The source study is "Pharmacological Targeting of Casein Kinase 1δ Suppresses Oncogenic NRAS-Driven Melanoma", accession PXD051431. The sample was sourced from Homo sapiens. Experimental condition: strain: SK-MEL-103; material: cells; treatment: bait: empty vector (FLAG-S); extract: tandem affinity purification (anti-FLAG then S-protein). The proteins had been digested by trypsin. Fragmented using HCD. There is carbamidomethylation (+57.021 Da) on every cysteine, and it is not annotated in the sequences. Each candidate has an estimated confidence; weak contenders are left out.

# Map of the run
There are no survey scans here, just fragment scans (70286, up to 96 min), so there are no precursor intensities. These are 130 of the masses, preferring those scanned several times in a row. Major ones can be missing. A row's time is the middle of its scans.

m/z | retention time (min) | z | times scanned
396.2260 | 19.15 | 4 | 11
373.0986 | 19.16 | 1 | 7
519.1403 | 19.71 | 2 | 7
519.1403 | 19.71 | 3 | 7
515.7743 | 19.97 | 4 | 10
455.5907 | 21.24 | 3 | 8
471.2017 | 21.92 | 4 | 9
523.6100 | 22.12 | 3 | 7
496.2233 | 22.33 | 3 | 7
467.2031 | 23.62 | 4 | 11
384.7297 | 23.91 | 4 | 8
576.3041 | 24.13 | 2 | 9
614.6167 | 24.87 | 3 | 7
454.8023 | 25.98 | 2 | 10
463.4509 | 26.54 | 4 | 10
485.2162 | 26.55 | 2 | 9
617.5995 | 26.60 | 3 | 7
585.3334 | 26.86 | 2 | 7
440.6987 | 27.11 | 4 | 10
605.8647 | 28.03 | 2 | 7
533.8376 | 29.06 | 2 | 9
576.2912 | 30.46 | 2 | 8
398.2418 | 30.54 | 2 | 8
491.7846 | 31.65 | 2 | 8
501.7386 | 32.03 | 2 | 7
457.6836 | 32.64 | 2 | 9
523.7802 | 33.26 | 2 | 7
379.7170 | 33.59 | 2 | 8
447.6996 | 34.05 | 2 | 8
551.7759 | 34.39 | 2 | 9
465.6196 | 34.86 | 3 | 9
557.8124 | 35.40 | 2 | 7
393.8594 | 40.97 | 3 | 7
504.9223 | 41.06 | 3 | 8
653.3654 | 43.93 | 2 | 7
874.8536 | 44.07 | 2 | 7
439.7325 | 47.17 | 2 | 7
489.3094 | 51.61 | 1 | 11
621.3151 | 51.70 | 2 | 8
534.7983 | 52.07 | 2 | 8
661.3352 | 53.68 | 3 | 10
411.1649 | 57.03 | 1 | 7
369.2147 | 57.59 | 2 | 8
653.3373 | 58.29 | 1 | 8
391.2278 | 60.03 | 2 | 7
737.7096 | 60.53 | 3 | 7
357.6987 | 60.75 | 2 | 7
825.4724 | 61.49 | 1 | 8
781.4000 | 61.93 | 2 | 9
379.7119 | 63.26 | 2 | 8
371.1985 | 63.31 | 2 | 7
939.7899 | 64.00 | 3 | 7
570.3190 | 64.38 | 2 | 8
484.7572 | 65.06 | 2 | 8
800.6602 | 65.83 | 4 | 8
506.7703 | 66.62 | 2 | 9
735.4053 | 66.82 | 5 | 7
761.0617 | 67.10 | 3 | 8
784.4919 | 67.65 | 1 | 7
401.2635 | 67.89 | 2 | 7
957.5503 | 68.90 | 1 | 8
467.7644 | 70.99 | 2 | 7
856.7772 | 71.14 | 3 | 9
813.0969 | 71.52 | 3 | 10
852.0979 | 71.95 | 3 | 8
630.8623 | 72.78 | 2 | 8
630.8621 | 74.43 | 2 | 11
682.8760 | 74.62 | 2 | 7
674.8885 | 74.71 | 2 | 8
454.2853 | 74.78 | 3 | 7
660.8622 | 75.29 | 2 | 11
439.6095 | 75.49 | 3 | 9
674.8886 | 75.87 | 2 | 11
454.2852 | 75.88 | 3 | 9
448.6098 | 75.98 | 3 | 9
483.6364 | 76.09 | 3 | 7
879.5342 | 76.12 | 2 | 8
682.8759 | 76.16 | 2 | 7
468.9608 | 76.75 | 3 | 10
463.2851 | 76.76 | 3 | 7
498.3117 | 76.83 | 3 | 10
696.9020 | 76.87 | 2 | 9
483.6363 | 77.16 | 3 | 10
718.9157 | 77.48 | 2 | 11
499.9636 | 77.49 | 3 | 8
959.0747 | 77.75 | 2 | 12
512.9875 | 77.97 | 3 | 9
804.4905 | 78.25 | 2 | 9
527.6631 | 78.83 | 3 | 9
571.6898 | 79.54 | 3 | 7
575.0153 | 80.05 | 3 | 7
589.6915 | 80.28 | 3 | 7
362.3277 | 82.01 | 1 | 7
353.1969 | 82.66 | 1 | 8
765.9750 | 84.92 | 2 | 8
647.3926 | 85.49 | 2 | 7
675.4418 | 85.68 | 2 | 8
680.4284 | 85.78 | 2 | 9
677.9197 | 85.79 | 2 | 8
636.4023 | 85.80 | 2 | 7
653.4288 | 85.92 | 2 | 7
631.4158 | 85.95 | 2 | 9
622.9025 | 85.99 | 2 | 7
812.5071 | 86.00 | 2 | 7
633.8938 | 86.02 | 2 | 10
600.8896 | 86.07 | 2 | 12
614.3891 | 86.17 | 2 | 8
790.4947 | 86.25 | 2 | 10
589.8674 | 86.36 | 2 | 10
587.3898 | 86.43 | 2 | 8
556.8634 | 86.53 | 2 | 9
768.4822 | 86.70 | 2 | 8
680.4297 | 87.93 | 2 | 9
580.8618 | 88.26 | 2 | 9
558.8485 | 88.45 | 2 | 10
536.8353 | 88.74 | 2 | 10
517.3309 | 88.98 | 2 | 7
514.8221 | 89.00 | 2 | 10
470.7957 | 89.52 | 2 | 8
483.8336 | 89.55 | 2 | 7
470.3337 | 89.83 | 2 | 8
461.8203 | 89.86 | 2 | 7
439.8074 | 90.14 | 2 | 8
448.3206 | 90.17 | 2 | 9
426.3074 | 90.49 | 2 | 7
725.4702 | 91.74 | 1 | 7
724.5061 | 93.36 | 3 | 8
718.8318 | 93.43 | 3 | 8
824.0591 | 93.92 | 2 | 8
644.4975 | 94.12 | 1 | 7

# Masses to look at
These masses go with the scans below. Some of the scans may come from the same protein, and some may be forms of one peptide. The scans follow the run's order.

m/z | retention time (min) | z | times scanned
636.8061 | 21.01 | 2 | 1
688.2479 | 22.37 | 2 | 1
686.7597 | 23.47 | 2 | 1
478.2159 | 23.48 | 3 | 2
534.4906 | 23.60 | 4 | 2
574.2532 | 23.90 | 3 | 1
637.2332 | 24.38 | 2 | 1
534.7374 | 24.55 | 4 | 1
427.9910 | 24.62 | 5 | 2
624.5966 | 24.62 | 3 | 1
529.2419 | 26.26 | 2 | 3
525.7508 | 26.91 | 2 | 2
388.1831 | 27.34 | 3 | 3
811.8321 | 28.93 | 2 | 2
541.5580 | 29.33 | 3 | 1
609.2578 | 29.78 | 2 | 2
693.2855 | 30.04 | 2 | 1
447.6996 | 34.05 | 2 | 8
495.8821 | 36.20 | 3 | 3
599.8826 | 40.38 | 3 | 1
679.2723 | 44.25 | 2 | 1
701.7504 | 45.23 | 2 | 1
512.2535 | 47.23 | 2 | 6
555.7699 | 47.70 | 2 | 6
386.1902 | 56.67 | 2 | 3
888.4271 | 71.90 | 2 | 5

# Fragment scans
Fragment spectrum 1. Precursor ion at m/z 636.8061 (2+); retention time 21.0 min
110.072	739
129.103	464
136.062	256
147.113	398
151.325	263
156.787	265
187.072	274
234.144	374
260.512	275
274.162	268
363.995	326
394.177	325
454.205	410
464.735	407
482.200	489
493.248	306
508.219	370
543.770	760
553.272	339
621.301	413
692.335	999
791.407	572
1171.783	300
Interpreted peaks:
* 692.34 = y6+
* 543.77 = y10++
* 110.07 = Imm-H
* 791.41 = y7+
* 482.20 = b5+
* 129.10 = y1-H2O+
* 621.30 = y5+
* 454.21 = a5+
* 464.74 = y8++
* 147.11 = y1+
* 234.14 = y2+
* 508.22 = y4+
* 394.18 = y3+
* 493.25 = y9++
* 187.07 = b2+
Matches:
  GETGHVAINCSK | 99%
Protein: CCHC-type zinc finger nucleic acid binding protein (CNBP, P62633)

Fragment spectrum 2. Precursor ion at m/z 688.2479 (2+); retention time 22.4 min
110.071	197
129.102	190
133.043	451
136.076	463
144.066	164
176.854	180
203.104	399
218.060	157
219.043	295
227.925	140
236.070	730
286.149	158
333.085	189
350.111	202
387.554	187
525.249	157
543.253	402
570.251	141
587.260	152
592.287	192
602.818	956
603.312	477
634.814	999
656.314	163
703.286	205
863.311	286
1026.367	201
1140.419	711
Interpreted peaks:
* 236.07 = y2+
* 1140.42 = b8+
* 136.08 = Imm-Y
* 133.04 = Imm-C(cam)
* 543.25 = b4+
* 863.31 = b6+
* 703.29 = b5+
* 350.11 = y3+
* 1026.37 = b7+
* 333.09 = y3-NH3+
* 286.15 = b2+
* 218.06 = y2-H2O+
* 525.25 = b4-H2O+
Matches:
  EREQCCYNCG | 99%
Protein: CCHC-type zinc finger nucleic acid binding protein (CNBP, P62633)

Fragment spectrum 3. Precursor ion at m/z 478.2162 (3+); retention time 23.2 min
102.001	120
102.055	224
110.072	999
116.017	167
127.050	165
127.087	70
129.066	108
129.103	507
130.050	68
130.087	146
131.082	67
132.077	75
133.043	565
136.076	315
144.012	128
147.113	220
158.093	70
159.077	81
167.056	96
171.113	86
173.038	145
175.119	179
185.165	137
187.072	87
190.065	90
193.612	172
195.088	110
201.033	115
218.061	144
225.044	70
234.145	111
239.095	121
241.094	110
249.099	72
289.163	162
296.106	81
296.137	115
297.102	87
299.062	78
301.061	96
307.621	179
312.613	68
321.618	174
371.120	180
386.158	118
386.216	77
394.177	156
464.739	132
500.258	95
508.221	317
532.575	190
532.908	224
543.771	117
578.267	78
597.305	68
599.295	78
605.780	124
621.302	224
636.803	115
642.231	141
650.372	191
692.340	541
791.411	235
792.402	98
Compared with scan 1, this peptide measures about 160.03 Da heavier. The peaks in common include that scan's y2+, y3+, y4+, y5+, y6+, y7+, y8++ and y10++. Shifted by that mass: that scan's b5+ to 642.23 (b6+ here).
Interpreted peaks:
* 110.07 = Imm-H
* 133.04 = a1+
* 692.34 = y6+
* 129.10 = y1-H2O+
* 508.22 = y4+
* 791.41 = y7+
* 102.06 = Imm-E
* 621.30 = y5+
* 147.11 = y1+
* 321.62 = b6++
* 394.18 = y3+
* 130.09 = y1-NH3+
* 218.06 = b2+
* 642.23 = b6+
* 464.74 = y8++
* 543.77 = y10++
* 636.80 = y12++
* 296.14 = internal TGH
* 234.15 = y2+
* 195.09 = internal GH
* 190.07 = a2+
* 187.07 = internal GE
* 171.11 = internal VA
* 159.08 = internal TG
* 599.30 = y11-H2O++
* 312.61 = b6-H2O++
* 131.08 = internal TG-CO
Matches:
  CGETGHVAINCSK | 99%
Protein: CCHC-type zinc finger nucleic acid binding protein (CNBP, P62633)

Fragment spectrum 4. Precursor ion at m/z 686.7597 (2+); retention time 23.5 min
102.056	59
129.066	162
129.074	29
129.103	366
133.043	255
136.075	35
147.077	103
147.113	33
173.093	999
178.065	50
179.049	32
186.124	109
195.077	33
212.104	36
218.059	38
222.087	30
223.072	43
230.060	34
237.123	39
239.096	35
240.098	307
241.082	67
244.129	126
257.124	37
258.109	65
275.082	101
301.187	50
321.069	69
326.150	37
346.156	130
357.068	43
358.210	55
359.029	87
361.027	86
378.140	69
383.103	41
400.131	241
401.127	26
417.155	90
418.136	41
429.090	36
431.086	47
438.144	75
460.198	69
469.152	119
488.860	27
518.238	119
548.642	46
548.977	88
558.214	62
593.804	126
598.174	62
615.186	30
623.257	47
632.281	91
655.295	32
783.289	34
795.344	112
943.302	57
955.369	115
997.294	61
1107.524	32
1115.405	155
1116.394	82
Interpreted peaks:
* 173.09 = y2+
* 240.10 = b2-H2O+
* 133.04 = Imm-C(cam)
* 400.13 = b3-H2O+
* 1115.41 = y9+
* 346.16 = internal CGK
* 518.24 = y5+
* 955.37 = y8+
* 795.34 = y7+
* 186.12 = internal GK
* 275.08 = internal NC
* 632.28 = y6+
* 438.14 = internal CYN
* 321.07 = internal CC
* 460.20 = internal NCGK
* 241.08 = b2-NH3+
* 258.11 = b2+
* 558.21 = y9++
* 598.17 = internal CCYN
* 997.29 = b7-H2O+
* 102.06 = a1+
* 358.21 = y4+
* 301.19 = y3+
* 418.14 = b3+
* 218.06 = internal CG
* 136.08 = Imm-Y
Matches:
  EQCCYNCGKPG | 99%
Protein: CCHC-type zinc finger nucleic acid binding protein (CNBP, P62633)

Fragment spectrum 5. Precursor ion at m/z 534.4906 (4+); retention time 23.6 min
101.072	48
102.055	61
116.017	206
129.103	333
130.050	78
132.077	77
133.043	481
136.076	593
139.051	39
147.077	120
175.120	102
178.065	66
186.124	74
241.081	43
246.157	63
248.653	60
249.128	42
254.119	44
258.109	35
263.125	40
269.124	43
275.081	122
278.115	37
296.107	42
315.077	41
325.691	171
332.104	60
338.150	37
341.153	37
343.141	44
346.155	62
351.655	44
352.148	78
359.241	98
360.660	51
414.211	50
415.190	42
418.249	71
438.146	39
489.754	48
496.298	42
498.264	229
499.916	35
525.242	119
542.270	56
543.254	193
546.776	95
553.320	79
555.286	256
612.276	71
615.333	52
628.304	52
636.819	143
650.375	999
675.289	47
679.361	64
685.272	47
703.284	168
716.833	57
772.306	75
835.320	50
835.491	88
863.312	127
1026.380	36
Compared with scan 2, the neutral mass is about 759.45 Da heavier. The peaks in common include that scan's b4+, b5+, b6+ and b7+.
Interpreted peaks:
* 650.38 = y6+
* 136.08 = Imm-Y
* 133.04 = Imm-C(cam)
* 555.29 = y10++
* 498.26 = y9++
* 543.25 = b4+
* 325.69 = y6++
* 703.28 = b5+
* 636.82 = y11++
* 863.31 = b6+
* 275.08 = internal NC
* 525.24 = b4-H2O+
* 175.12 = y1+
* 359.24 = y3+
* 546.78 = y10-NH3++
* 835.49 = y8+
* 553.32 = y5+
* 352.15 = b5++
* 186.12 = internal GK
* 418.25 = y8++
* 246.16 = y2+
* 346.16 = internal CGK
* 102.06 = a1+
* 332.10 = internal NCG
* 248.65 = y4++
* 716.83 = y12++
* 628.30 = y11-NH3++
* 835.32 = a6+
* 414.21 = internal REQ
* 101.07 = Imm-Q
* 489.75 = y9-NH3++
* 675.29 = a5+
* 685.27 = b5-H2O+
* 343.14 = b5-H2O++
* 269.12 = b2-NH3+
* 496.30 = y4+
* 415.19 = b3+
* 263.13 = b4-H2O++
* 438.15 = internal CYN
* 278.12 = internal YN
* 1026.38 = b7+
* 258.11 = internal EQ
Matches:
  EREQCCYNCGKPGHLAR | 99%
Protein: CCHC-type zinc finger nucleic acid binding protein (CNBP, P62633)

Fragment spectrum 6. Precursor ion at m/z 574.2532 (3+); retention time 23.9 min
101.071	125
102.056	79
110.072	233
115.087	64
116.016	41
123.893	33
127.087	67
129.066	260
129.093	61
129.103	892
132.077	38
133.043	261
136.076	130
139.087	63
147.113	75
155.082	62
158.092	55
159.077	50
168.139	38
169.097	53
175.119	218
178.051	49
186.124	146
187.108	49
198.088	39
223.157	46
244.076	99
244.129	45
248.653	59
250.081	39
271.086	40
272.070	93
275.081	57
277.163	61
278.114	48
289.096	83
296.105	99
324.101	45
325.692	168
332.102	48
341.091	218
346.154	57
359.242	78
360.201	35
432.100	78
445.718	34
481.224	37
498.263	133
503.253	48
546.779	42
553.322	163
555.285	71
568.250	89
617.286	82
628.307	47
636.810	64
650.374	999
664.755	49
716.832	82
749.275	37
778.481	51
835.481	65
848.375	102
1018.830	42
Compared with scan 5, the neutral mass is about 414.20 Da lighter. The peaks in common include scan 5's y5+, y6+, y6++, y8+, y9++, y10++, y11++ and y12++. Moved by the same mass: scan 5's b5+ to 289.10 (b2+ here).
Interpreted peaks:
* 650.37 = y6+
* 133.04 = Imm-C(cam)
* 110.07 = Imm-H
* 175.12 = y1+
* 325.69 = y6++
* 553.32 = y5+
* 186.12 = internal GK
* 498.26 = y9++
* 136.08 = Imm-Y
* 101.07 = a1+
* 296.11 = internal CY-CO
* 272.07 = b2-NH3+
* 568.25 = precursor-H2O+++
* 289.10 = b2+
* 716.83 = y12++
* 359.24 = y3+
* 432.10 = b3-NH3+
* 555.29 = y10++
* 127.09 = internal PG-CO
* 835.48 = y8+
* 636.81 = y11++
* 155.08 = internal PG
* 277.16 = y5++
* 248.65 = y4++
* 346.15 = internal CGK
* 275.08 = internal NC
* 158.09 = y1-NH3+
* 778.48 = y7+
* 278.11 = internal YN
* 332.10 = internal NCG
* 628.31 = y11-NH3++
* 324.10 = internal CY
* 546.78 = y10-NH3++
* 271.09 = b2-H2O+
Matches:
  QCCYNCGKPGHLAR | 99%
Protein: CCHC-type zinc finger nucleic acid binding protein (CNBP, P62633)

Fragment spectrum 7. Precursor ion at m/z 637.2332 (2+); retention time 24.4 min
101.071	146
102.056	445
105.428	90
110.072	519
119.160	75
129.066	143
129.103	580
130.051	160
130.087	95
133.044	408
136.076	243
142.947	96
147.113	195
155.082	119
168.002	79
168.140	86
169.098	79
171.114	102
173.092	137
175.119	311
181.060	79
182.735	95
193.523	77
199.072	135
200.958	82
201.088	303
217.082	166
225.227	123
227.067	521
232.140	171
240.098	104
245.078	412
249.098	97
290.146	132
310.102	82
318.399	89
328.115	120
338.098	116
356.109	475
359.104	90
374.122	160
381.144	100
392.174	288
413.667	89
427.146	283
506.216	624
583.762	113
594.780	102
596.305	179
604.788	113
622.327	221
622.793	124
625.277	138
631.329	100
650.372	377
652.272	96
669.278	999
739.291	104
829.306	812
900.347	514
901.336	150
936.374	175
Interpreted peaks:
* 669.28 = y5+
* 829.31 = y6+
* 506.22 = y4+
* 227.07 = b2-H2O+
* 900.35 = y7+
* 356.11 = b3-H2O+
* 102.06 = a1+
* 245.08 = b2+
* 133.04 = Imm-C(cam)
* 175.12 = y1+
* 201.09 = internal EA
* 392.17 = y3+
* 427.15 = b4-H2O+
* 136.08 = Imm-Y
* 232.14 = y2+
* 217.08 = a2+
* 374.12 = b3+
* 173.09 = internal EA-CO
Matches:
  EDEACYNCGR | 99%
Protein: a variant or close relative of CCHC-type zinc finger nucleic acid binding protein (CNBP, P62633)

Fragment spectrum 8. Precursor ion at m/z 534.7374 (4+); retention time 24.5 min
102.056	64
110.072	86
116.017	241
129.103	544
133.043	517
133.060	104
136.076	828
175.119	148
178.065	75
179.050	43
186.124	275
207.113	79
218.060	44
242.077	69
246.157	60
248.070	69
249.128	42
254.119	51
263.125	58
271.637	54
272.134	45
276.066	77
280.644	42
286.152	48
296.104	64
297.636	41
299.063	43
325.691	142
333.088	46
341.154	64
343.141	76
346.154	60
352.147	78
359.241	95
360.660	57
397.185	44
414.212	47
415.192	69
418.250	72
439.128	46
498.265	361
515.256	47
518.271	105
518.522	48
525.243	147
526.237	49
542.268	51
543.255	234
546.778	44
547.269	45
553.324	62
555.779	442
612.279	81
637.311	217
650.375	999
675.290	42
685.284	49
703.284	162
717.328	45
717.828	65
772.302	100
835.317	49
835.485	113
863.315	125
Compared with scan 5, the neutral mass is about 0.99 Da heavier. The peaks in common include scan 5's y2+, y3+, y5+, y6+, y6++, y8+, y8++ and y9++. Moved by the same mass, divided by the ion's charge: scan 5's y10++ to 555.78, y11++ to 637.31, y12++ to 717.33.
Interpreted peaks:
* 650.38 = y6+
* 136.08 = Imm-Y
* 133.04 = Imm-C(cam)
* 555.78 = y10++
* 498.27 = y9++
* 186.12 = internal GK
* 543.26 = b4+
* 637.31 = y11++
* 703.28 = b5+
* 175.12 = y1+
* 525.24 = b4-H2O+
* 325.69 = y6++
* 863.32 = b6+
* 835.49 = y8+
* 359.24 = y3+
* 110.07 = Imm-H
* 352.15 = b5++
* 276.07 = internal N(+0.98)C
* 343.14 = b5-H2O++
* 418.25 = y8++
* 415.19 = b3+
* 248.07 = internal N(+0.98)C-CO
* 717.83 = y12++ 13C
* 102.06 = a1+
* 553.32 = y5+
* 346.15 = internal CGK
* 246.16 = y2+
* 263.13 = b4-H2O++
* 835.32 = a6+
* 286.15 = b2+
* 515.26 = a4+
* 414.21 = internal REQ
* 439.13 = internal CYN(+0.98)
* 333.09 = internal N(+0.98)CG
* 717.33 = y12++
* 272.13 = b4++
* 547.27 = y10-NH3++
* 397.19 = b3-H2O+
* 218.06 = internal CG
* 675.29 = a5+
Matches:
  EREQCCYN(+0.98)CGKPGHLAR | 99%
Protein: CCHC-type zinc finger nucleic acid binding protein (CNBP, P62633)

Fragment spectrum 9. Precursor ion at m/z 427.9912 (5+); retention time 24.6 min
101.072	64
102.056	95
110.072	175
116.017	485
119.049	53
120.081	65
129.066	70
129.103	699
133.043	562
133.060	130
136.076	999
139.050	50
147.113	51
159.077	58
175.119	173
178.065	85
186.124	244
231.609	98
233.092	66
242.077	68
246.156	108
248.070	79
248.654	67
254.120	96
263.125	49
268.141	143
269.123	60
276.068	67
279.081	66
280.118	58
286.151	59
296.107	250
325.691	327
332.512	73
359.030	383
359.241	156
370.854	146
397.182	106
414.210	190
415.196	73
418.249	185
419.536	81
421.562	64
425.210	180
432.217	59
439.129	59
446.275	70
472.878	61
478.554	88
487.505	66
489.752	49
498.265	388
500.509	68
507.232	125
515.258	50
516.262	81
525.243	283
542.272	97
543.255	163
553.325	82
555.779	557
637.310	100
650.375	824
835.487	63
The same neutral mass as scan 8, in a different charge state and at about the same time. Shared peaks include that scan's y5+, y6+, y6++, y8+, y8++, y9++, y10++ and y11++.
Interpreted peaks:
* 136.08 = Imm-Y
* 650.38 = y6+
* 133.04 = Imm-C(cam)
* 555.78 = y10++
* 498.27 = y9++
* 325.69 = y6++
* 525.24 = b4-H2O+
* 186.12 = internal GK
* 414.21 = internal REQ
* 418.25 = y8++
* 425.21 = y11+++
* 110.07 = Imm-H
* 175.12 = y1+
* 543.26 = b4+
* 359.24 = y3+
* 370.85 = y10+++
* 268.14 = b2-H2O+
* 246.16 = y2+
* 397.18 = b3-H2O+
* 637.31 = y11++
* 102.06 = a1+
* 478.55 = y12+++
* 553.33 = y5+
* 248.07 = internal N(+0.98)C-CO
* 332.51 = y9+++
* 415.20 = b3+
* 248.65 = y4++
* 276.07 = internal N(+0.98)C
* 101.07 = Imm-Q
* 835.49 = y8+
* 269.12 = b2-NH3+
* 286.15 = b2+
* 439.13 = internal CYN(+0.98)
* 515.26 = a4+
* 489.75 = y9-NH3++
* 263.13 = b4-H2O++
Matches:
  EREQCCYN(+0.98)CGKPGHLAR | 99%
Protein: CCHC-type zinc finger nucleic acid binding protein (CNBP, P62633)

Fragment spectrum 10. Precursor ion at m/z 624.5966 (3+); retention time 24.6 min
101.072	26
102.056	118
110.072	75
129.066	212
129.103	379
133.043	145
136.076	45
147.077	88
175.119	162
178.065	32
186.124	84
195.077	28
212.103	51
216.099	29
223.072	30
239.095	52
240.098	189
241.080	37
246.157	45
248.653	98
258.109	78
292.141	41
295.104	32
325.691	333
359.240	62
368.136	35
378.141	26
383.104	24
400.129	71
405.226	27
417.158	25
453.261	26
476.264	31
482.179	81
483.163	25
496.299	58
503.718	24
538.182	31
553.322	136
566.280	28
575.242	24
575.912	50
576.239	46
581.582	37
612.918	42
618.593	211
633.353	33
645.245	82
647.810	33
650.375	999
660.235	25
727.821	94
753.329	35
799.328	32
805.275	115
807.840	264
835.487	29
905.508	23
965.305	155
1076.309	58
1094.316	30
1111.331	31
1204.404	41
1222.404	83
Interpreted peaks: -
Matches: unidentified

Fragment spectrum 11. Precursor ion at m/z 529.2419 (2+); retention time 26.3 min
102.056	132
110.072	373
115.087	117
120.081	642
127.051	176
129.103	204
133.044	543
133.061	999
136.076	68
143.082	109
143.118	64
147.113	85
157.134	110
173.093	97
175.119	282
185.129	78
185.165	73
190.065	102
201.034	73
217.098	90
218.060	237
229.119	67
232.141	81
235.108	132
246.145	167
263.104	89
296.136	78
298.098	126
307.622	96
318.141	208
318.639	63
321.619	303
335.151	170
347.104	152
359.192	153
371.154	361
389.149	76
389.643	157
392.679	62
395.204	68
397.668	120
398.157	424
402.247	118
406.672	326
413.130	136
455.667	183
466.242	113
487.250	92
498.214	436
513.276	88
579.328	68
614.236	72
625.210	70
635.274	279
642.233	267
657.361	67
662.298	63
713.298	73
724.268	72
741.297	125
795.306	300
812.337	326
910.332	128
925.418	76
Compared with scan 3, the neutral mass is about 375.16 Da lighter. Shared peaks include scan 3's b2+, b6+ and b6++. Shifted by that mass: that scan's y4+ to 133.06 (y1+ here), y5+ to 246.15 (y2+ here).
Interpreted peaks:
* 133.06 = y1+
* 133.04 = a1+
* 110.07 = Imm-H
* 371.15 = b7++
* 406.67 = b8++
* 812.34 = b8+
* 321.62 = b6++
* 642.23 = b6+
* 218.06 = b2+
* 246.15 = y2+
* 347.10 = b3+
* 102.06 = Imm-E
* 741.30 = b7+
* 397.67 = b8-H2O++
* 157.13 = internal AI-CO
* 190.07 = a2+
* 296.14 = internal TGH
* 185.13 = internal AI
* 925.42 = b9+
* 614.24 = a6+
* 395.20 = internal TGHV
* 229.12 = y2-NH3+
Matches:
  CGETGHVAIN | 99%
Protein: CCHC-type zinc finger nucleic acid binding protein (CNBP, P62633)

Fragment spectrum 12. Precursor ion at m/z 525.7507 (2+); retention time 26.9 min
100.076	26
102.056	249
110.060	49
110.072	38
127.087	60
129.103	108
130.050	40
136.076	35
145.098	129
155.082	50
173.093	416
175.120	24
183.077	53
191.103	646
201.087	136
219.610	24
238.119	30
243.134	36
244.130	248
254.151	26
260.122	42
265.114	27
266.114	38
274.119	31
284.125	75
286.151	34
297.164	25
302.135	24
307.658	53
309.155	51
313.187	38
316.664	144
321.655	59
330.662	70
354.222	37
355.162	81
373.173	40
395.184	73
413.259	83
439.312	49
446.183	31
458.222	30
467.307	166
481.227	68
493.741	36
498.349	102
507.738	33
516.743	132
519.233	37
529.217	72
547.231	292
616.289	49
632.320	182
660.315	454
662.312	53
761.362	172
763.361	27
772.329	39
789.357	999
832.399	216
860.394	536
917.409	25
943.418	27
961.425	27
Interpreted peaks:
* 789.36 = b6+
* 191.10 = y2+
* 860.39 = b7+
* 660.32 = b5+
* 173.09 = y2-H2O+
* 547.23 = b4+
* 102.06 = Imm-E
* 244.13 = y3-H2O+
* 832.40 = a7+
* 632.32 = a5+
* 761.36 = a6+
* 201.09 = internal EA
* 516.74 = precursor-H2O++
* 284.13 = internal EAT-H2O
* 395.18 = b6++
* 529.22 = b4-H2O+
* 330.66 = b5++
* 481.23 = b8++
* 321.66 = b5-H2O++
* 183.08 = internal EA-H2O
* 373.17 = y4-H2O+
* 772.33 = b6-NH3+
* 519.23 = a4+
* 243.13 = internal IE
* 286.15 = b2+
* 446.18 = b3+
* 274.12 = b4++
* 265.11 = b4-H2O++
* 302.14 = internal EAT
Matches:
  RECTIEATA | 99%
Protein: CCHC-type zinc finger nucleic acid binding protein (CNBP, P62633)

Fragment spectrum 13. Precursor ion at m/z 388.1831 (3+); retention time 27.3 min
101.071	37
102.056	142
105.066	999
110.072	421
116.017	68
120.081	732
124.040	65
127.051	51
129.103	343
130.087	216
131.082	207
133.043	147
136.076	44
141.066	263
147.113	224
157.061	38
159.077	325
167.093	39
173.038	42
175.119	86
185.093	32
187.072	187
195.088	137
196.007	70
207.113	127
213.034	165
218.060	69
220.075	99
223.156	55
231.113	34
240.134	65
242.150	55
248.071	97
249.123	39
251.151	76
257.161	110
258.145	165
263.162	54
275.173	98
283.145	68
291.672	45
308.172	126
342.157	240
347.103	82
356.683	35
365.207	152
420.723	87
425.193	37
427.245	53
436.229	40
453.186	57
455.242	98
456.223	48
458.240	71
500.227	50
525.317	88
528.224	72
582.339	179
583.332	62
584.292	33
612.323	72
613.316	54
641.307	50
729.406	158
Interpreted peaks:
* 120.08 = Imm-F
* 110.07 = Imm-H
* 129.10 = y1-H2O+
* 342.16 = internal FGH
* 147.11 = y1+
* 130.09 = y1-NH3+
* 582.34 = y5+
* 258.15 = y2-NH3+
* 729.41 = y6+
* 365.21 = y6++
* 133.04 = Imm-C(cam)
* 102.06 = Imm-E
* 308.17 = internal GHI
* 257.16 = y2-H2O+
* 220.08 = a2+
* 455.24 = internal FGHI
* 275.17 = y2+
* 248.07 = b2+
* 525.32 = y4+
* 420.72 = y7-H2O++
* 347.10 = internal CGE
* 458.24 = y8++
* 263.16 = y4++
* 291.67 = y5++
* 436.23 = internal GHIQ
* 101.07 = Imm-Q
Matches:
  SCGEFGHIQK | 99%
Protein: CCHC-type zinc finger nucleic acid binding protein (CNBP, P62633)

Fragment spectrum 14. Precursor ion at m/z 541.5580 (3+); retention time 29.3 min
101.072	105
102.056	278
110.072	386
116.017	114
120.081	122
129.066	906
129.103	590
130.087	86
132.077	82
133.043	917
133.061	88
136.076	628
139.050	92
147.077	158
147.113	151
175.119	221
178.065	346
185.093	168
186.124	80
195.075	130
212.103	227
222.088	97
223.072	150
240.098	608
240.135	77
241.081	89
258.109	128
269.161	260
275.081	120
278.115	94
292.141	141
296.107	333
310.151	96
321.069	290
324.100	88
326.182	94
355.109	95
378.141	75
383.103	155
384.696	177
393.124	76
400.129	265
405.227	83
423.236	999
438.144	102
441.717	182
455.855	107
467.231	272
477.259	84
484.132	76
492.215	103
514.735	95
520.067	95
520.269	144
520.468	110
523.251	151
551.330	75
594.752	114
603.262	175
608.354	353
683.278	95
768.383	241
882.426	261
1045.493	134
Relative to scan 4, the neutral mass is about 250.15 Da heavier. The peaks in common include that scan's b2+. Shifted by that mass: that scan's y2+ to 423.24 (y4+ here), y3+ to 551.33 (y5+ here), y4+ to 608.35 (y6+ here), y5+ to 768.38 (y7+ here), y6+ to 882.43 (y8+ here).
Interpreted peaks:
* 423.24 = y4+
* 133.04 = Imm-C(cam)
* 136.08 = Imm-Y
* 240.10 = b2-H2O+
* 110.07 = Imm-H
* 608.35 = y6+
* 296.11 = internal CY-CO
* 321.07 = internal CC
* 102.06 = a1+
* 400.13 = b3-H2O+
* 882.43 = y8+
* 269.16 = y2+
* 768.38 = y7+
* 441.72 = y8++
* 384.70 = y7++
* 603.26 = y10++
* 523.25 = y9++
* 292.14 = internal PGH
* 1045.49 = y9+
* 258.11 = b2+
* 275.08 = internal NC
* 594.75 = y10-NH3++
* 455.86 = y11+++
* 101.07 = Imm-Q
* 438.14 = internal CYN
* 683.28 = y11++
* 514.74 = y9-NH3++
* 278.12 = internal YN
* 326.18 = y3+
* 241.08 = b2-NH3+
* 324.10 = internal CY
* 405.23 = y4-H2O+
* 186.12 = internal GK
* 484.13 = internal CCY
* 551.33 = y5+
Matches:
  EQCCYNCGKPGHL | 99%
Protein: CCHC-type zinc finger nucleic acid binding protein (CNBP, P62633)

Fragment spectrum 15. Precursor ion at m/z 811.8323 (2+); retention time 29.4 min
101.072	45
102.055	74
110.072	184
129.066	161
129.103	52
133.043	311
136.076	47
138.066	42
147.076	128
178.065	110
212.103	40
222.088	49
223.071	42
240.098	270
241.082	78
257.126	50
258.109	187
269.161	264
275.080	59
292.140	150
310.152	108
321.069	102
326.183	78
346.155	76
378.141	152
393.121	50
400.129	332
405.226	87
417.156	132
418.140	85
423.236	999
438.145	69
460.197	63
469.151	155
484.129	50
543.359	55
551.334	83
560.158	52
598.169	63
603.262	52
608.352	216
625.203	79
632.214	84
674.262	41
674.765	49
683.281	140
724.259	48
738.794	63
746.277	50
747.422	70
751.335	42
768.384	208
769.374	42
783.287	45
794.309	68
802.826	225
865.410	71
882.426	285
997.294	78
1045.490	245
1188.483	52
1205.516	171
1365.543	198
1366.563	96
Same neutral mass as scan 14, in a different charge state and at about the same time. Recurring here: that scan's y4+, y5+, y6+, y7+, y8+, y9+, y10++ and y11++.
Interpreted peaks:
* 423.24 = y4+
* 400.13 = b3-H2O+
* 133.04 = Imm-C(cam)
* 882.43 = y8+
* 240.10 = b2-H2O+
* 269.16 = y2+
* 1045.49 = y9+
* 802.83 = precursor-H2O++
* 608.35 = y6+
* 768.38 = y7+
* 1365.54 = y11+
* 258.11 = b2+
* 110.07 = Imm-H
* 1205.52 = y10+
* 292.14 = internal PGH
* 683.28 = y11++
* 321.07 = internal CC
* 405.23 = y4-H2O+
* 418.14 = b3+
* 551.33 = y5+
* 241.08 = b2-NH3+
* 997.29 = b7-H2O+
* 326.18 = y3+
* 346.16 = internal CGK
* 102.06 = a1+
* 438.15 = internal CYN
* 460.20 = internal NCGK
* 738.79 = y12-NH3++
* 275.08 = internal NC
* 560.16 = b4-H2O+
* 603.26 = y10++
* 484.13 = internal CCY
* 746.28 = b12++
* 674.77 = y11-NH3++
* 136.08 = Imm-Y
* 101.07 = Imm-Q
Matches:
  EQCCYNCGKPGHL | 99%
Protein: CCHC-type zinc finger nucleic acid binding protein (CNBP, P62633)

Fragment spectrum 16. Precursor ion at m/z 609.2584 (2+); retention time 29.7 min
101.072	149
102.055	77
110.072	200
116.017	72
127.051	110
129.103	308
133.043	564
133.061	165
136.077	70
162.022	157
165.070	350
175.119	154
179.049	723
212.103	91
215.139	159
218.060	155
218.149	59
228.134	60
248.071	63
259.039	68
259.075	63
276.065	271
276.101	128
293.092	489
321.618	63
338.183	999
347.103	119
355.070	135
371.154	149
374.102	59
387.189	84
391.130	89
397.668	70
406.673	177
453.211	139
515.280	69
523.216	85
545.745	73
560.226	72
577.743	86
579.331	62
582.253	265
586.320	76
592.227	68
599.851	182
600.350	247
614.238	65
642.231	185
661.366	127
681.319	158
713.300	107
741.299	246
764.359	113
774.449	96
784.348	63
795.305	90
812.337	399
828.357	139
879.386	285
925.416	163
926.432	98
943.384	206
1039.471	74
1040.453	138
Relative to scan 11, this peptide measures about 160.03 Da heavier. The peaks in common include scan 11's b3+, b6+, b6++, b7+, b7++, b8+, b8++ and b9+. Moved by the same mass: scan 11's y1+ to 293.09 (y2+ here).
Interpreted peaks:
* 179.05 = y1+
* 133.04 = a1+
* 293.09 = y2+
* 812.34 = b8+
* 276.07 = y2-NH3+
* 741.30 = b7+
* 110.07 = Imm-H
* 642.23 = b6+
* 406.67 = b8++
* 925.42 = b9+
* 218.06 = b2+
* 371.15 = b7++
* 1040.45 = y10-NH3+
* 347.10 = b3+
* 713.30 = a7+
* 102.06 = Imm-E
* 1039.47 = b10+
* 397.67 = b8-H2O++
* 614.24 = a6+
* 321.62 = b6++
Matches:
  CGETGHVAINC | 99%
Protein: CCHC-type zinc finger nucleic acid binding protein (CNBP, P62633)

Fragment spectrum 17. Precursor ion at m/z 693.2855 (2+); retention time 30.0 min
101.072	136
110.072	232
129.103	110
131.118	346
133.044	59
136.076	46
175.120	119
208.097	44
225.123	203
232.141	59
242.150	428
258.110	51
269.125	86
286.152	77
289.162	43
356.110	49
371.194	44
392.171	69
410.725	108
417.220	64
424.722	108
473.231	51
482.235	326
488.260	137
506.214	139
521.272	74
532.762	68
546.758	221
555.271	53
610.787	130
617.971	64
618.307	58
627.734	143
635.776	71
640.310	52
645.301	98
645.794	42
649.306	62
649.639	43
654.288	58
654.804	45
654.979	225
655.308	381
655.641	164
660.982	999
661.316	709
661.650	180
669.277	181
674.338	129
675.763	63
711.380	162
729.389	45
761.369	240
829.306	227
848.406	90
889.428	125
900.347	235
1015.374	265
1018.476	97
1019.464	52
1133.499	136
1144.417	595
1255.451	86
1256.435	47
Interpreted peaks:
* 1144.42 = y9+
* 242.15 = b2+
* 1015.37 = y8+
* 900.35 = y7+
* 829.31 = y6+
* 225.12 = b2-NH3+
* 669.28 = y5+
* 627.73 = y10-H2O++
* 506.21 = y4+
* 101.07 = Imm-Q
* 175.12 = y1+
* 1255.45 = y10-NH3+
* 392.17 = y3+
* 232.14 = y2+
* 133.04 = Imm-C(cam)
* 136.08 = Imm-Y
* 371.19 = b3+
Matches:
  LQEDACYNCGR | 99%
Protein: CCHC-type zinc finger nucleic acid binding protein (CNBP, P62633)

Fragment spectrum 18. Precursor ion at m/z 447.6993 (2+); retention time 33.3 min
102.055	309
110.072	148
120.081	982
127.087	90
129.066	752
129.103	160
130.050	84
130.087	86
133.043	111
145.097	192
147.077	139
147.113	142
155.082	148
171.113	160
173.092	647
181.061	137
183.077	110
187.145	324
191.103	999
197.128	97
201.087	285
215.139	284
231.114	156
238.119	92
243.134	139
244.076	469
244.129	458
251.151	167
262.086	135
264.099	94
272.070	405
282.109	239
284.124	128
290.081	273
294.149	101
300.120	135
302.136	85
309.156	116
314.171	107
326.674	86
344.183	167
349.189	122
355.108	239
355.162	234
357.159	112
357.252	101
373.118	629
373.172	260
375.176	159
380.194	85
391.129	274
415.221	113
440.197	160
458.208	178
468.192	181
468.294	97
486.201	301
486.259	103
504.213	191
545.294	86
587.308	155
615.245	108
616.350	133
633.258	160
Against scan 12, the neutral mass is about 156.10 Da lighter. The peaks in common include scan 12's y2+. Moved by the same mass: that scan's b3+ to 290.08 (b2+ here), b4+ to 391.13 (b3+ here), b5+ to 504.21 (b4+ here), b6+ to 633.26 (b5+ here).
Interpreted peaks:
* 191.10 = y2+
* 173.09 = y2-H2O+
* 373.12 = b3-H2O+
* 244.13 = y3-H2O+
* 272.07 = b2-H2O+
* 102.06 = a1+
* 486.20 = b4-H2O+
* 391.13 = b3+
* 290.08 = b2+
* 373.17 = y4-H2O+
* 504.21 = b4+
* 344.18 = internal TIE
* 633.26 = b5+
* 587.31 = y6-H2O+
* 262.09 = a2+
* 284.12 = internal EAT-H2O
* 415.22 = internal TIEA
* 133.04 = Imm-C(cam)
* 615.25 = b5-H2O+
* 314.17 = internal IEA
* 486.26 = y5-H2O+
* 302.14 = internal EAT
Matches:
  ECTIEATA | 95%
Protein: CCHC-type zinc finger nucleic acid binding protein (CNBP, P62633)

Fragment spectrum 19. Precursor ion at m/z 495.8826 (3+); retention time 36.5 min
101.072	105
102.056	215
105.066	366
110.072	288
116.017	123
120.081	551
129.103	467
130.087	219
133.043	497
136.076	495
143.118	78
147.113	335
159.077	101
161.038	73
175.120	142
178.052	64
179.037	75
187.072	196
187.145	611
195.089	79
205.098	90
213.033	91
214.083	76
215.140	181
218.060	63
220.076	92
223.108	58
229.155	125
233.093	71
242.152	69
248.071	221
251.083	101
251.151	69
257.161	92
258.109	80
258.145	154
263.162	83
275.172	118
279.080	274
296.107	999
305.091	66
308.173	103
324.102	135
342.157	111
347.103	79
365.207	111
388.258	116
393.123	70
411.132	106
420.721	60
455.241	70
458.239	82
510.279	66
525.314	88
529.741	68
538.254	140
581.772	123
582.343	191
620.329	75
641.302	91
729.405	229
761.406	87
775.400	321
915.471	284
Compared with scan 13, the neutral mass is about 323.10 Da heavier. Recurring here: scan 13's y1+, y2+, y4+, y4++, y5+, y6+, y6++ and y8++.
Interpreted peaks:
* 296.11 = a2+
* 120.08 = Imm-F
* 133.04 = a1+
* 136.08 = Imm-Y
* 129.10 = y1-H2O+
* 147.11 = y1+
* 110.07 = Imm-H
* 915.47 = y8+
* 729.41 = y6+
* 248.07 = internal SC
* 130.09 = y1-NH3+
* 102.06 = Imm-E
* 187.07 = internal GE
* 582.34 = y5+
* 258.15 = y2-NH3+
* 538.25 = y9++
* 324.10 = b2+
* 581.77 = y10++
* 275.17 = y2+
* 388.26 = y3+
* 365.21 = y6++
* 342.16 = internal FGH
* 411.13 = b3+
* 101.07 = Imm-Q
* 308.17 = internal GHI
* 159.08 = internal GE-CO
* 257.16 = y2-H2O+
* 220.08 = internal SC-CO
* 205.10 = internal FG
* 525.31 = y4+
* 263.16 = y4++
* 458.24 = y8++
* 347.10 = internal CGE
* 195.09 = internal GH
* 455.24 = internal FGHI
* 393.12 = b3-H2O+
* 251.15 = internal HI
* 242.15 = internal IQ
* 529.74 = y9-NH3++
* 305.09 = internal SCG
* 218.06 = internal CG
* 420.72 = y7-H2O++
Matches:
  CYSCGEFGHIQK | 99%
Protein: CCHC-type zinc finger nucleic acid binding protein (CNBP, P62633)

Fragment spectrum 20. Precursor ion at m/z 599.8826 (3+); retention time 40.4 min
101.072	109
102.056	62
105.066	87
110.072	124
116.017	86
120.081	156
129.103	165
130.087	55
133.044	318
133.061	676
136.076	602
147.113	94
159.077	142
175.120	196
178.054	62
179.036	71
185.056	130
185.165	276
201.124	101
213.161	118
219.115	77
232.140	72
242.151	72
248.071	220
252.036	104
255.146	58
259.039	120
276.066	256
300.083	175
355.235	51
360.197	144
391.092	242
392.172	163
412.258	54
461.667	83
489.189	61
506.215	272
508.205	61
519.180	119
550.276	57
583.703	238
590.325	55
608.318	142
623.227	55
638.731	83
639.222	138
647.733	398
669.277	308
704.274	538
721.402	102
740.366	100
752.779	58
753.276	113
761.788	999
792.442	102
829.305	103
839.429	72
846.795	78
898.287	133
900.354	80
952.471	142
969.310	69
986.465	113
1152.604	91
Against scan 17, this peptide measures about 412.07 Da heavier. Recurring here: that scan's y1+, y2+, y3+, y4+, y5+, y6+ and y7+.
Interpreted peaks:
* 761.79 = y12++
* 136.08 = Imm-Y
* 704.27 = y11++
* 647.73 = y10++
* 133.04 = Imm-C(cam)
* 669.28 = y5+
* 506.22 = y4+
* 276.07 = b2+
* 391.09 = b3+
* 583.70 = y9++
* 248.07 = a2+
* 175.12 = y1+
* 392.17 = y3+
* 639.22 = y10-NH3++
* 898.29 = b7+
* 519.18 = y8++
* 753.28 = y12-NH3++
* 101.07 = Imm-Q
* 829.31 = y6+
* 638.73 = y10-H2O++
* 900.35 = y7+
* 232.14 = y2+
* 242.15 = internal LQ
* 102.06 = Imm-E
* 489.19 = y4-NH3+
* 508.21 = internal LQED(+21.98)
* 752.78 = y12-H2O++
Matches:
  DCDLQEDACYNCGR and a sodium ion in place of a proton (+21.982 Da), position not fixed by the fragments | 90%
Protein: CCHC-type zinc finger nucleic acid binding protein (CNBP, P62633)

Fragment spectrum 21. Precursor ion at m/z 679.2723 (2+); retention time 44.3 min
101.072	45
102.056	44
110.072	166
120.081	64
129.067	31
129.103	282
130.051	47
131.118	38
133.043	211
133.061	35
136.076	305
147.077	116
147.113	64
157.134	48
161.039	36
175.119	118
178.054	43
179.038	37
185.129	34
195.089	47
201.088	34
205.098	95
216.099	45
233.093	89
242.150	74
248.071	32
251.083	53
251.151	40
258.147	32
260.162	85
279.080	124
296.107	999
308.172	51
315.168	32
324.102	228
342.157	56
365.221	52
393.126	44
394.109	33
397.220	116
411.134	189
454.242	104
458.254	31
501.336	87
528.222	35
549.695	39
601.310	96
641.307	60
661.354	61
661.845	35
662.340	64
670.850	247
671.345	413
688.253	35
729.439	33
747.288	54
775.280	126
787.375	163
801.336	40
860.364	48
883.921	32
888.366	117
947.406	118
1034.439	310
Relative to scan 19, this peptide measures about 128.10 Da lighter. Shared peaks include scan 19's b2+ and b3+. Shifted by that mass: scan 19's y2+ to 147.08 (y1+ here), y3+ to 260.16 (y2+ here), y4+ to 397.22 (y3+ here), y5+ to 454.24 (y4+ here), y6+ to 601.31 (y5+ here).
Interpreted peaks:
* 296.11 = a2+
* 1034.44 = y9+
* 136.08 = Imm-Y
* 324.10 = b2+
* 133.04 = a1+
* 411.13 = b3+
* 110.07 = Imm-H
* 787.38 = y7+
* 947.41 = y8+
* 397.22 = y3+
* 147.08 = y1+
* 454.24 = y4+
* 601.31 = y5+
* 205.10 = internal FG
* 260.16 = y2+
* 242.15 = y2-H2O+
* 120.08 = Imm-F
* 342.16 = internal FGH
* 308.17 = internal GHI
* 195.09 = internal GH
* 130.05 = y1-NH3+
* 101.07 = Imm-Q
* 102.06 = Imm-E
* 393.13 = b3-H2O+
* 251.15 = internal HI
* 549.70 = b9++
* 248.07 = internal SC
* 129.07 = y1-H2O+
Matches:
  CYSCGEFGHIQ | 99%
Protein: CCHC-type zinc finger nucleic acid binding protein (CNBP, P62633)

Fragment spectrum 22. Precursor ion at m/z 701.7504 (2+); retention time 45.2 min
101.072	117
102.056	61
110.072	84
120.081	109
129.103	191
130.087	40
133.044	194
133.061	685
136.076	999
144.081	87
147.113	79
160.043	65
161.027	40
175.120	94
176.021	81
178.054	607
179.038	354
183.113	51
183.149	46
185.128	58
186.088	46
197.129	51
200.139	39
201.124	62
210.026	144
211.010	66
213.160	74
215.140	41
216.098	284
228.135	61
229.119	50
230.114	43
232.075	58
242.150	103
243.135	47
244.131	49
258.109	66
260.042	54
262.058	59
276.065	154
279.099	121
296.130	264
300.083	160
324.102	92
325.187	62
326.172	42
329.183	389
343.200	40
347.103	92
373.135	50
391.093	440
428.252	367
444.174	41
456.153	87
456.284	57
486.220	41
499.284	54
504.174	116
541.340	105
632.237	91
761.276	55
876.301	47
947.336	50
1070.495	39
Interpreted peaks:
* 136.08 = Imm-Y
* 133.06 = y1+
* 391.09 = b3+
* 296.13 = y2+
* 133.04 = Imm-C(cam)
* 276.07 = b2+
* 279.10 = y2-NH3+
* 101.07 = Imm-Q
* 504.17 = b4+
* 347.10 = internal DAC
* 632.24 = b5+
* 456.15 = y3+
* 102.06 = Imm-E
* 761.28 = b6+
* 947.34 = b8+
* 373.14 = internal QED
* 876.30 = b7+
* 444.17 = internal QEDA
* 486.22 = internal DLQE
Matches:
  DCDLQEDACYN | 99%
Protein: CCHC-type zinc finger nucleic acid binding protein (CNBP, P62633)

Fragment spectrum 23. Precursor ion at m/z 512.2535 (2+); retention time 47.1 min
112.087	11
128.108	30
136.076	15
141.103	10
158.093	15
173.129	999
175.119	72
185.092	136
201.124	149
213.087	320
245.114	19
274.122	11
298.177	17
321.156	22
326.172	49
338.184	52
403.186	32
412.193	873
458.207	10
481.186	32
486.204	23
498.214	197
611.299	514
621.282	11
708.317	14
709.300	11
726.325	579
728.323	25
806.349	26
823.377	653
Interpreted peaks:
* 173.13 = a2+
* 412.19 = y6++
* 823.38 = y6+
* 726.33 = y5+
* 611.30 = y4+
* 213.09 = internal PD
* 498.21 = y3+
* 201.12 = b2+
* 185.09 = internal PD-CO
* 175.12 = y1+
* 338.18 = y2+
* 326.17 = internal LPD
* 481.19 = y3-NH3+
* 403.19 = y6-H2O++
* 806.35 = y6-NH3+
* 486.20 = internal PDIC
* 321.16 = y2-NH3+
* 298.18 = b3+
* 136.08 = Imm-Y
* 158.09 = y1-NH3+
* 708.32 = y5-H2O+
* 112.09 = Imm-R-NH3
* 709.30 = y5-NH3+
* 274.12 = internal IC
Matches:
  SLPDICYR | 99%
Protein: CCHC-type zinc finger nucleic acid binding protein (CNBP, P62633)

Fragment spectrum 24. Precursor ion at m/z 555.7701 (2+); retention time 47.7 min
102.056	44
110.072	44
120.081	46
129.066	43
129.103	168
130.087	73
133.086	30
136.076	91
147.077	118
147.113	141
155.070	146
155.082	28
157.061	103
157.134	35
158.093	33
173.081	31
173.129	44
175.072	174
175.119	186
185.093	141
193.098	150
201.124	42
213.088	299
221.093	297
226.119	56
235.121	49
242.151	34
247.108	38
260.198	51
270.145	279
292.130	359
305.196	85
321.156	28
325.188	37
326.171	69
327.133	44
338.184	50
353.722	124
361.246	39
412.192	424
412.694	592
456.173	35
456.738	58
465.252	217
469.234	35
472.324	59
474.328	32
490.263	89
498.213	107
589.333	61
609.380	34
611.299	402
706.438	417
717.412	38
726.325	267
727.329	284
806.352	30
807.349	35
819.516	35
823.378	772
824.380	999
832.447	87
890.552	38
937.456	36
Relative to scan 23, the neutral mass is about 87.03 Da heavier. The peaks in common include that scan's y1+, y2+, y3+, y4+, y5+, y6+ and y6++.
Interpreted peaks:
* 823.38 = y6+
* 412.19 = y6++
* 611.30 = y4+
* 270.15 = b3-H2O+
* 726.33 = y5+
* 175.12 = y1+
* 175.07 = b2+
* 147.08 = a2+
* 498.21 = y3+
* 157.06 = b2-H2O+
* 136.08 = Imm-Y
* 326.17 = internal LPD
* 338.18 = y2+
* 158.09 = y1-NH3+
* 806.35 = y6-NH3+
* 321.16 = y2-NH3+
Matches:
  SSLPDICYR | 99%
Protein: CCHC-type zinc finger nucleic acid binding protein (CNBP, P62633)

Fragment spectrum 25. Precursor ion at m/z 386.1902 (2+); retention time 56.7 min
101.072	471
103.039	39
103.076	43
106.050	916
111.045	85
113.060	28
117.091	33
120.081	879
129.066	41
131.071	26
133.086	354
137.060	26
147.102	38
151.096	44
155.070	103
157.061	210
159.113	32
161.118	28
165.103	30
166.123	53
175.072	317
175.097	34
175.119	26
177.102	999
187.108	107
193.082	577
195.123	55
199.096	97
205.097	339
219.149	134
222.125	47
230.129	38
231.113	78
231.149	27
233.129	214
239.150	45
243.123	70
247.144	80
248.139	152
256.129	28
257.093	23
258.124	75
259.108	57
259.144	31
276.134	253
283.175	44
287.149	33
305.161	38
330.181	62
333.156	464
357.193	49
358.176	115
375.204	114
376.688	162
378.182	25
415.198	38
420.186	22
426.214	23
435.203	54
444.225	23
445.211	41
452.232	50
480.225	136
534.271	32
Interpreted peaks:
* 177.10 = a2+
* 106.05 = y1+
* 120.08 = Imm-F
* 193.08 = y2+
* 101.07 = Imm-Q
* 333.16 = b3+
* 205.10 = b2+
* 175.07 = y2-H2O+
* 276.13 = internal FQ
* 248.14 = internal FQ-CO
* 480.23 = b4+
* 219.15 = internal FV-CO
* 375.20 = internal QFV
* 187.11 = internal VS
* 247.14 = internal FV
* 452.23 = a4+
* 305.16 = a3+
* 159.11 = internal VS-CO
Matches:
  GFQFVSS | 95%
Protein: CCHC-type zinc finger nucleic acid binding protein (CNBP, P62633)

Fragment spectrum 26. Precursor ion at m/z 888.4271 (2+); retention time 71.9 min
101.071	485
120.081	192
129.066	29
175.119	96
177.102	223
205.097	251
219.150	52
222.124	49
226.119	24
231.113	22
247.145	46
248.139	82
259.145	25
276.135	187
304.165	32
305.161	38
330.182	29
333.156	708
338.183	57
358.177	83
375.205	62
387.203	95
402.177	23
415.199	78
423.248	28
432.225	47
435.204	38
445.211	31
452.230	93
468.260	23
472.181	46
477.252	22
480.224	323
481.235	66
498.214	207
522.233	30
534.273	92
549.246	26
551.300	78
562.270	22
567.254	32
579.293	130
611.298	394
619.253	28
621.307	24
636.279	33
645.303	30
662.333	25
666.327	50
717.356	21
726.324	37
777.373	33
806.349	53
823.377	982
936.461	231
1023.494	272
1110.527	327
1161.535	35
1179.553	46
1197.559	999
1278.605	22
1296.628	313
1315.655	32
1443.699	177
Compared with scan 24, this peptide measures about 665.31 Da heavier. Recurring here: that scan's y1+, y2+, y3+, y4+, y5+ and y6+.
Interpreted peaks:
* 1197.56 = y10+
* 823.38 = y6+
* 333.16 = b3+
* 101.07 = Imm-Q
* 611.30 = y4+
* 1110.53 = y9+
* 480.22 = b4+
* 1296.63 = y11+
* 1023.49 = y8+
* 205.10 = b2+
* 936.46 = y7+
* 177.10 = a2+
* 498.21 = y3+
* 120.08 = Imm-F
* 276.14 = internal FQ
* 1443.70 = y12+
* 579.29 = b5+
* 175.12 = y1+
* 452.23 = a4+
* 248.14 = internal FQ-CO
* 551.30 = a5+
* 375.21 = internal QFV
* 338.18 = y2+
* 806.35 = y6-NH3+
* 219.15 = internal FV-CO
* 666.33 = b6+
* 1179.55 = y10-H2O+
* 247.15 = internal FV
* 305.16 = a3+
* 726.32 = y5+
* 777.37 = y13-H2O++
* 562.27 = b5-NH3+
Matches:
  GFQFVSSSLPDICYR | 99%
Protein: CCHC-type zinc finger nucleic acid binding protein (CNBP, P62633)

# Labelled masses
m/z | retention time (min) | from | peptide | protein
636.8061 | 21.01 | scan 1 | GETGHVAINCSK | CNBP
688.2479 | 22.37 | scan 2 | EREQCCYNCG | CNBP
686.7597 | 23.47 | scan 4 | EQCCYNCGKPG | CNBP
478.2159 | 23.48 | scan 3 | CGETGHVAINCSK | CNBP
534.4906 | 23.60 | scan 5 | EREQCCYNCGKPGHLAR | CNBP
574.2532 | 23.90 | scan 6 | QCCYNCGKPGHLAR | CNBP
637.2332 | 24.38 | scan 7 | EDEACYNCGR | a variant or close relative of CNBP
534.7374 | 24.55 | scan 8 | EREQCCYN(+0.98)CGKPGHLAR | CNBP
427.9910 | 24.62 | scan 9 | EREQCCYN(+0.98)CGKPGHLAR | CNBP
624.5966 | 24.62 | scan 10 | unassigned | -
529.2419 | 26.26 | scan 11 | CGETGHVAIN | CNBP
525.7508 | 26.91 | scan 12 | RECTIEATA | CNBP
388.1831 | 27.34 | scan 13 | SCGEFGHIQK | CNBP
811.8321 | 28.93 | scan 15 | EQCCYNCGKPGHL | CNBP
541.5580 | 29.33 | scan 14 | EQCCYNCGKPGHL | CNBP
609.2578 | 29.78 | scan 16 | CGETGHVAINC | CNBP
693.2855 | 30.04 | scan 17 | LQEDACYNCGR | CNBP
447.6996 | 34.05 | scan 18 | ECTIEATA | CNBP
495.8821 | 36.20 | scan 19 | CYSCGEFGHIQK | CNBP
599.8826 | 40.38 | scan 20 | DCDLQEDACYNCGR + a sodium ion in place of a proton (+21.982 Da) (site open) | CNBP
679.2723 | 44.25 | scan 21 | CYSCGEFGHIQ | CNBP
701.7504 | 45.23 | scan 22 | DCDLQEDACYN | CNBP
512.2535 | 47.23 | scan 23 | SLPDICYR | CNBP
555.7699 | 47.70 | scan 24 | SSLPDICYR | CNBP
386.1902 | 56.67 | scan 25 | GFQFVSS | CNBP
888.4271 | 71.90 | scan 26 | GFQFVSSSLPDICYR | CNBP

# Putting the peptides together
- Scans 1, 2, 3, 4, 5, 6, 7, 8, 9, 11, 12, 13, 14, 15, 16, 17, 18, 19, 20, 21, 22, 23, 24, 25 and 26: 22 peptides of CCHC-type zinc finger nucleic acid binding protein (CNBP, P62633) or of its close relatives.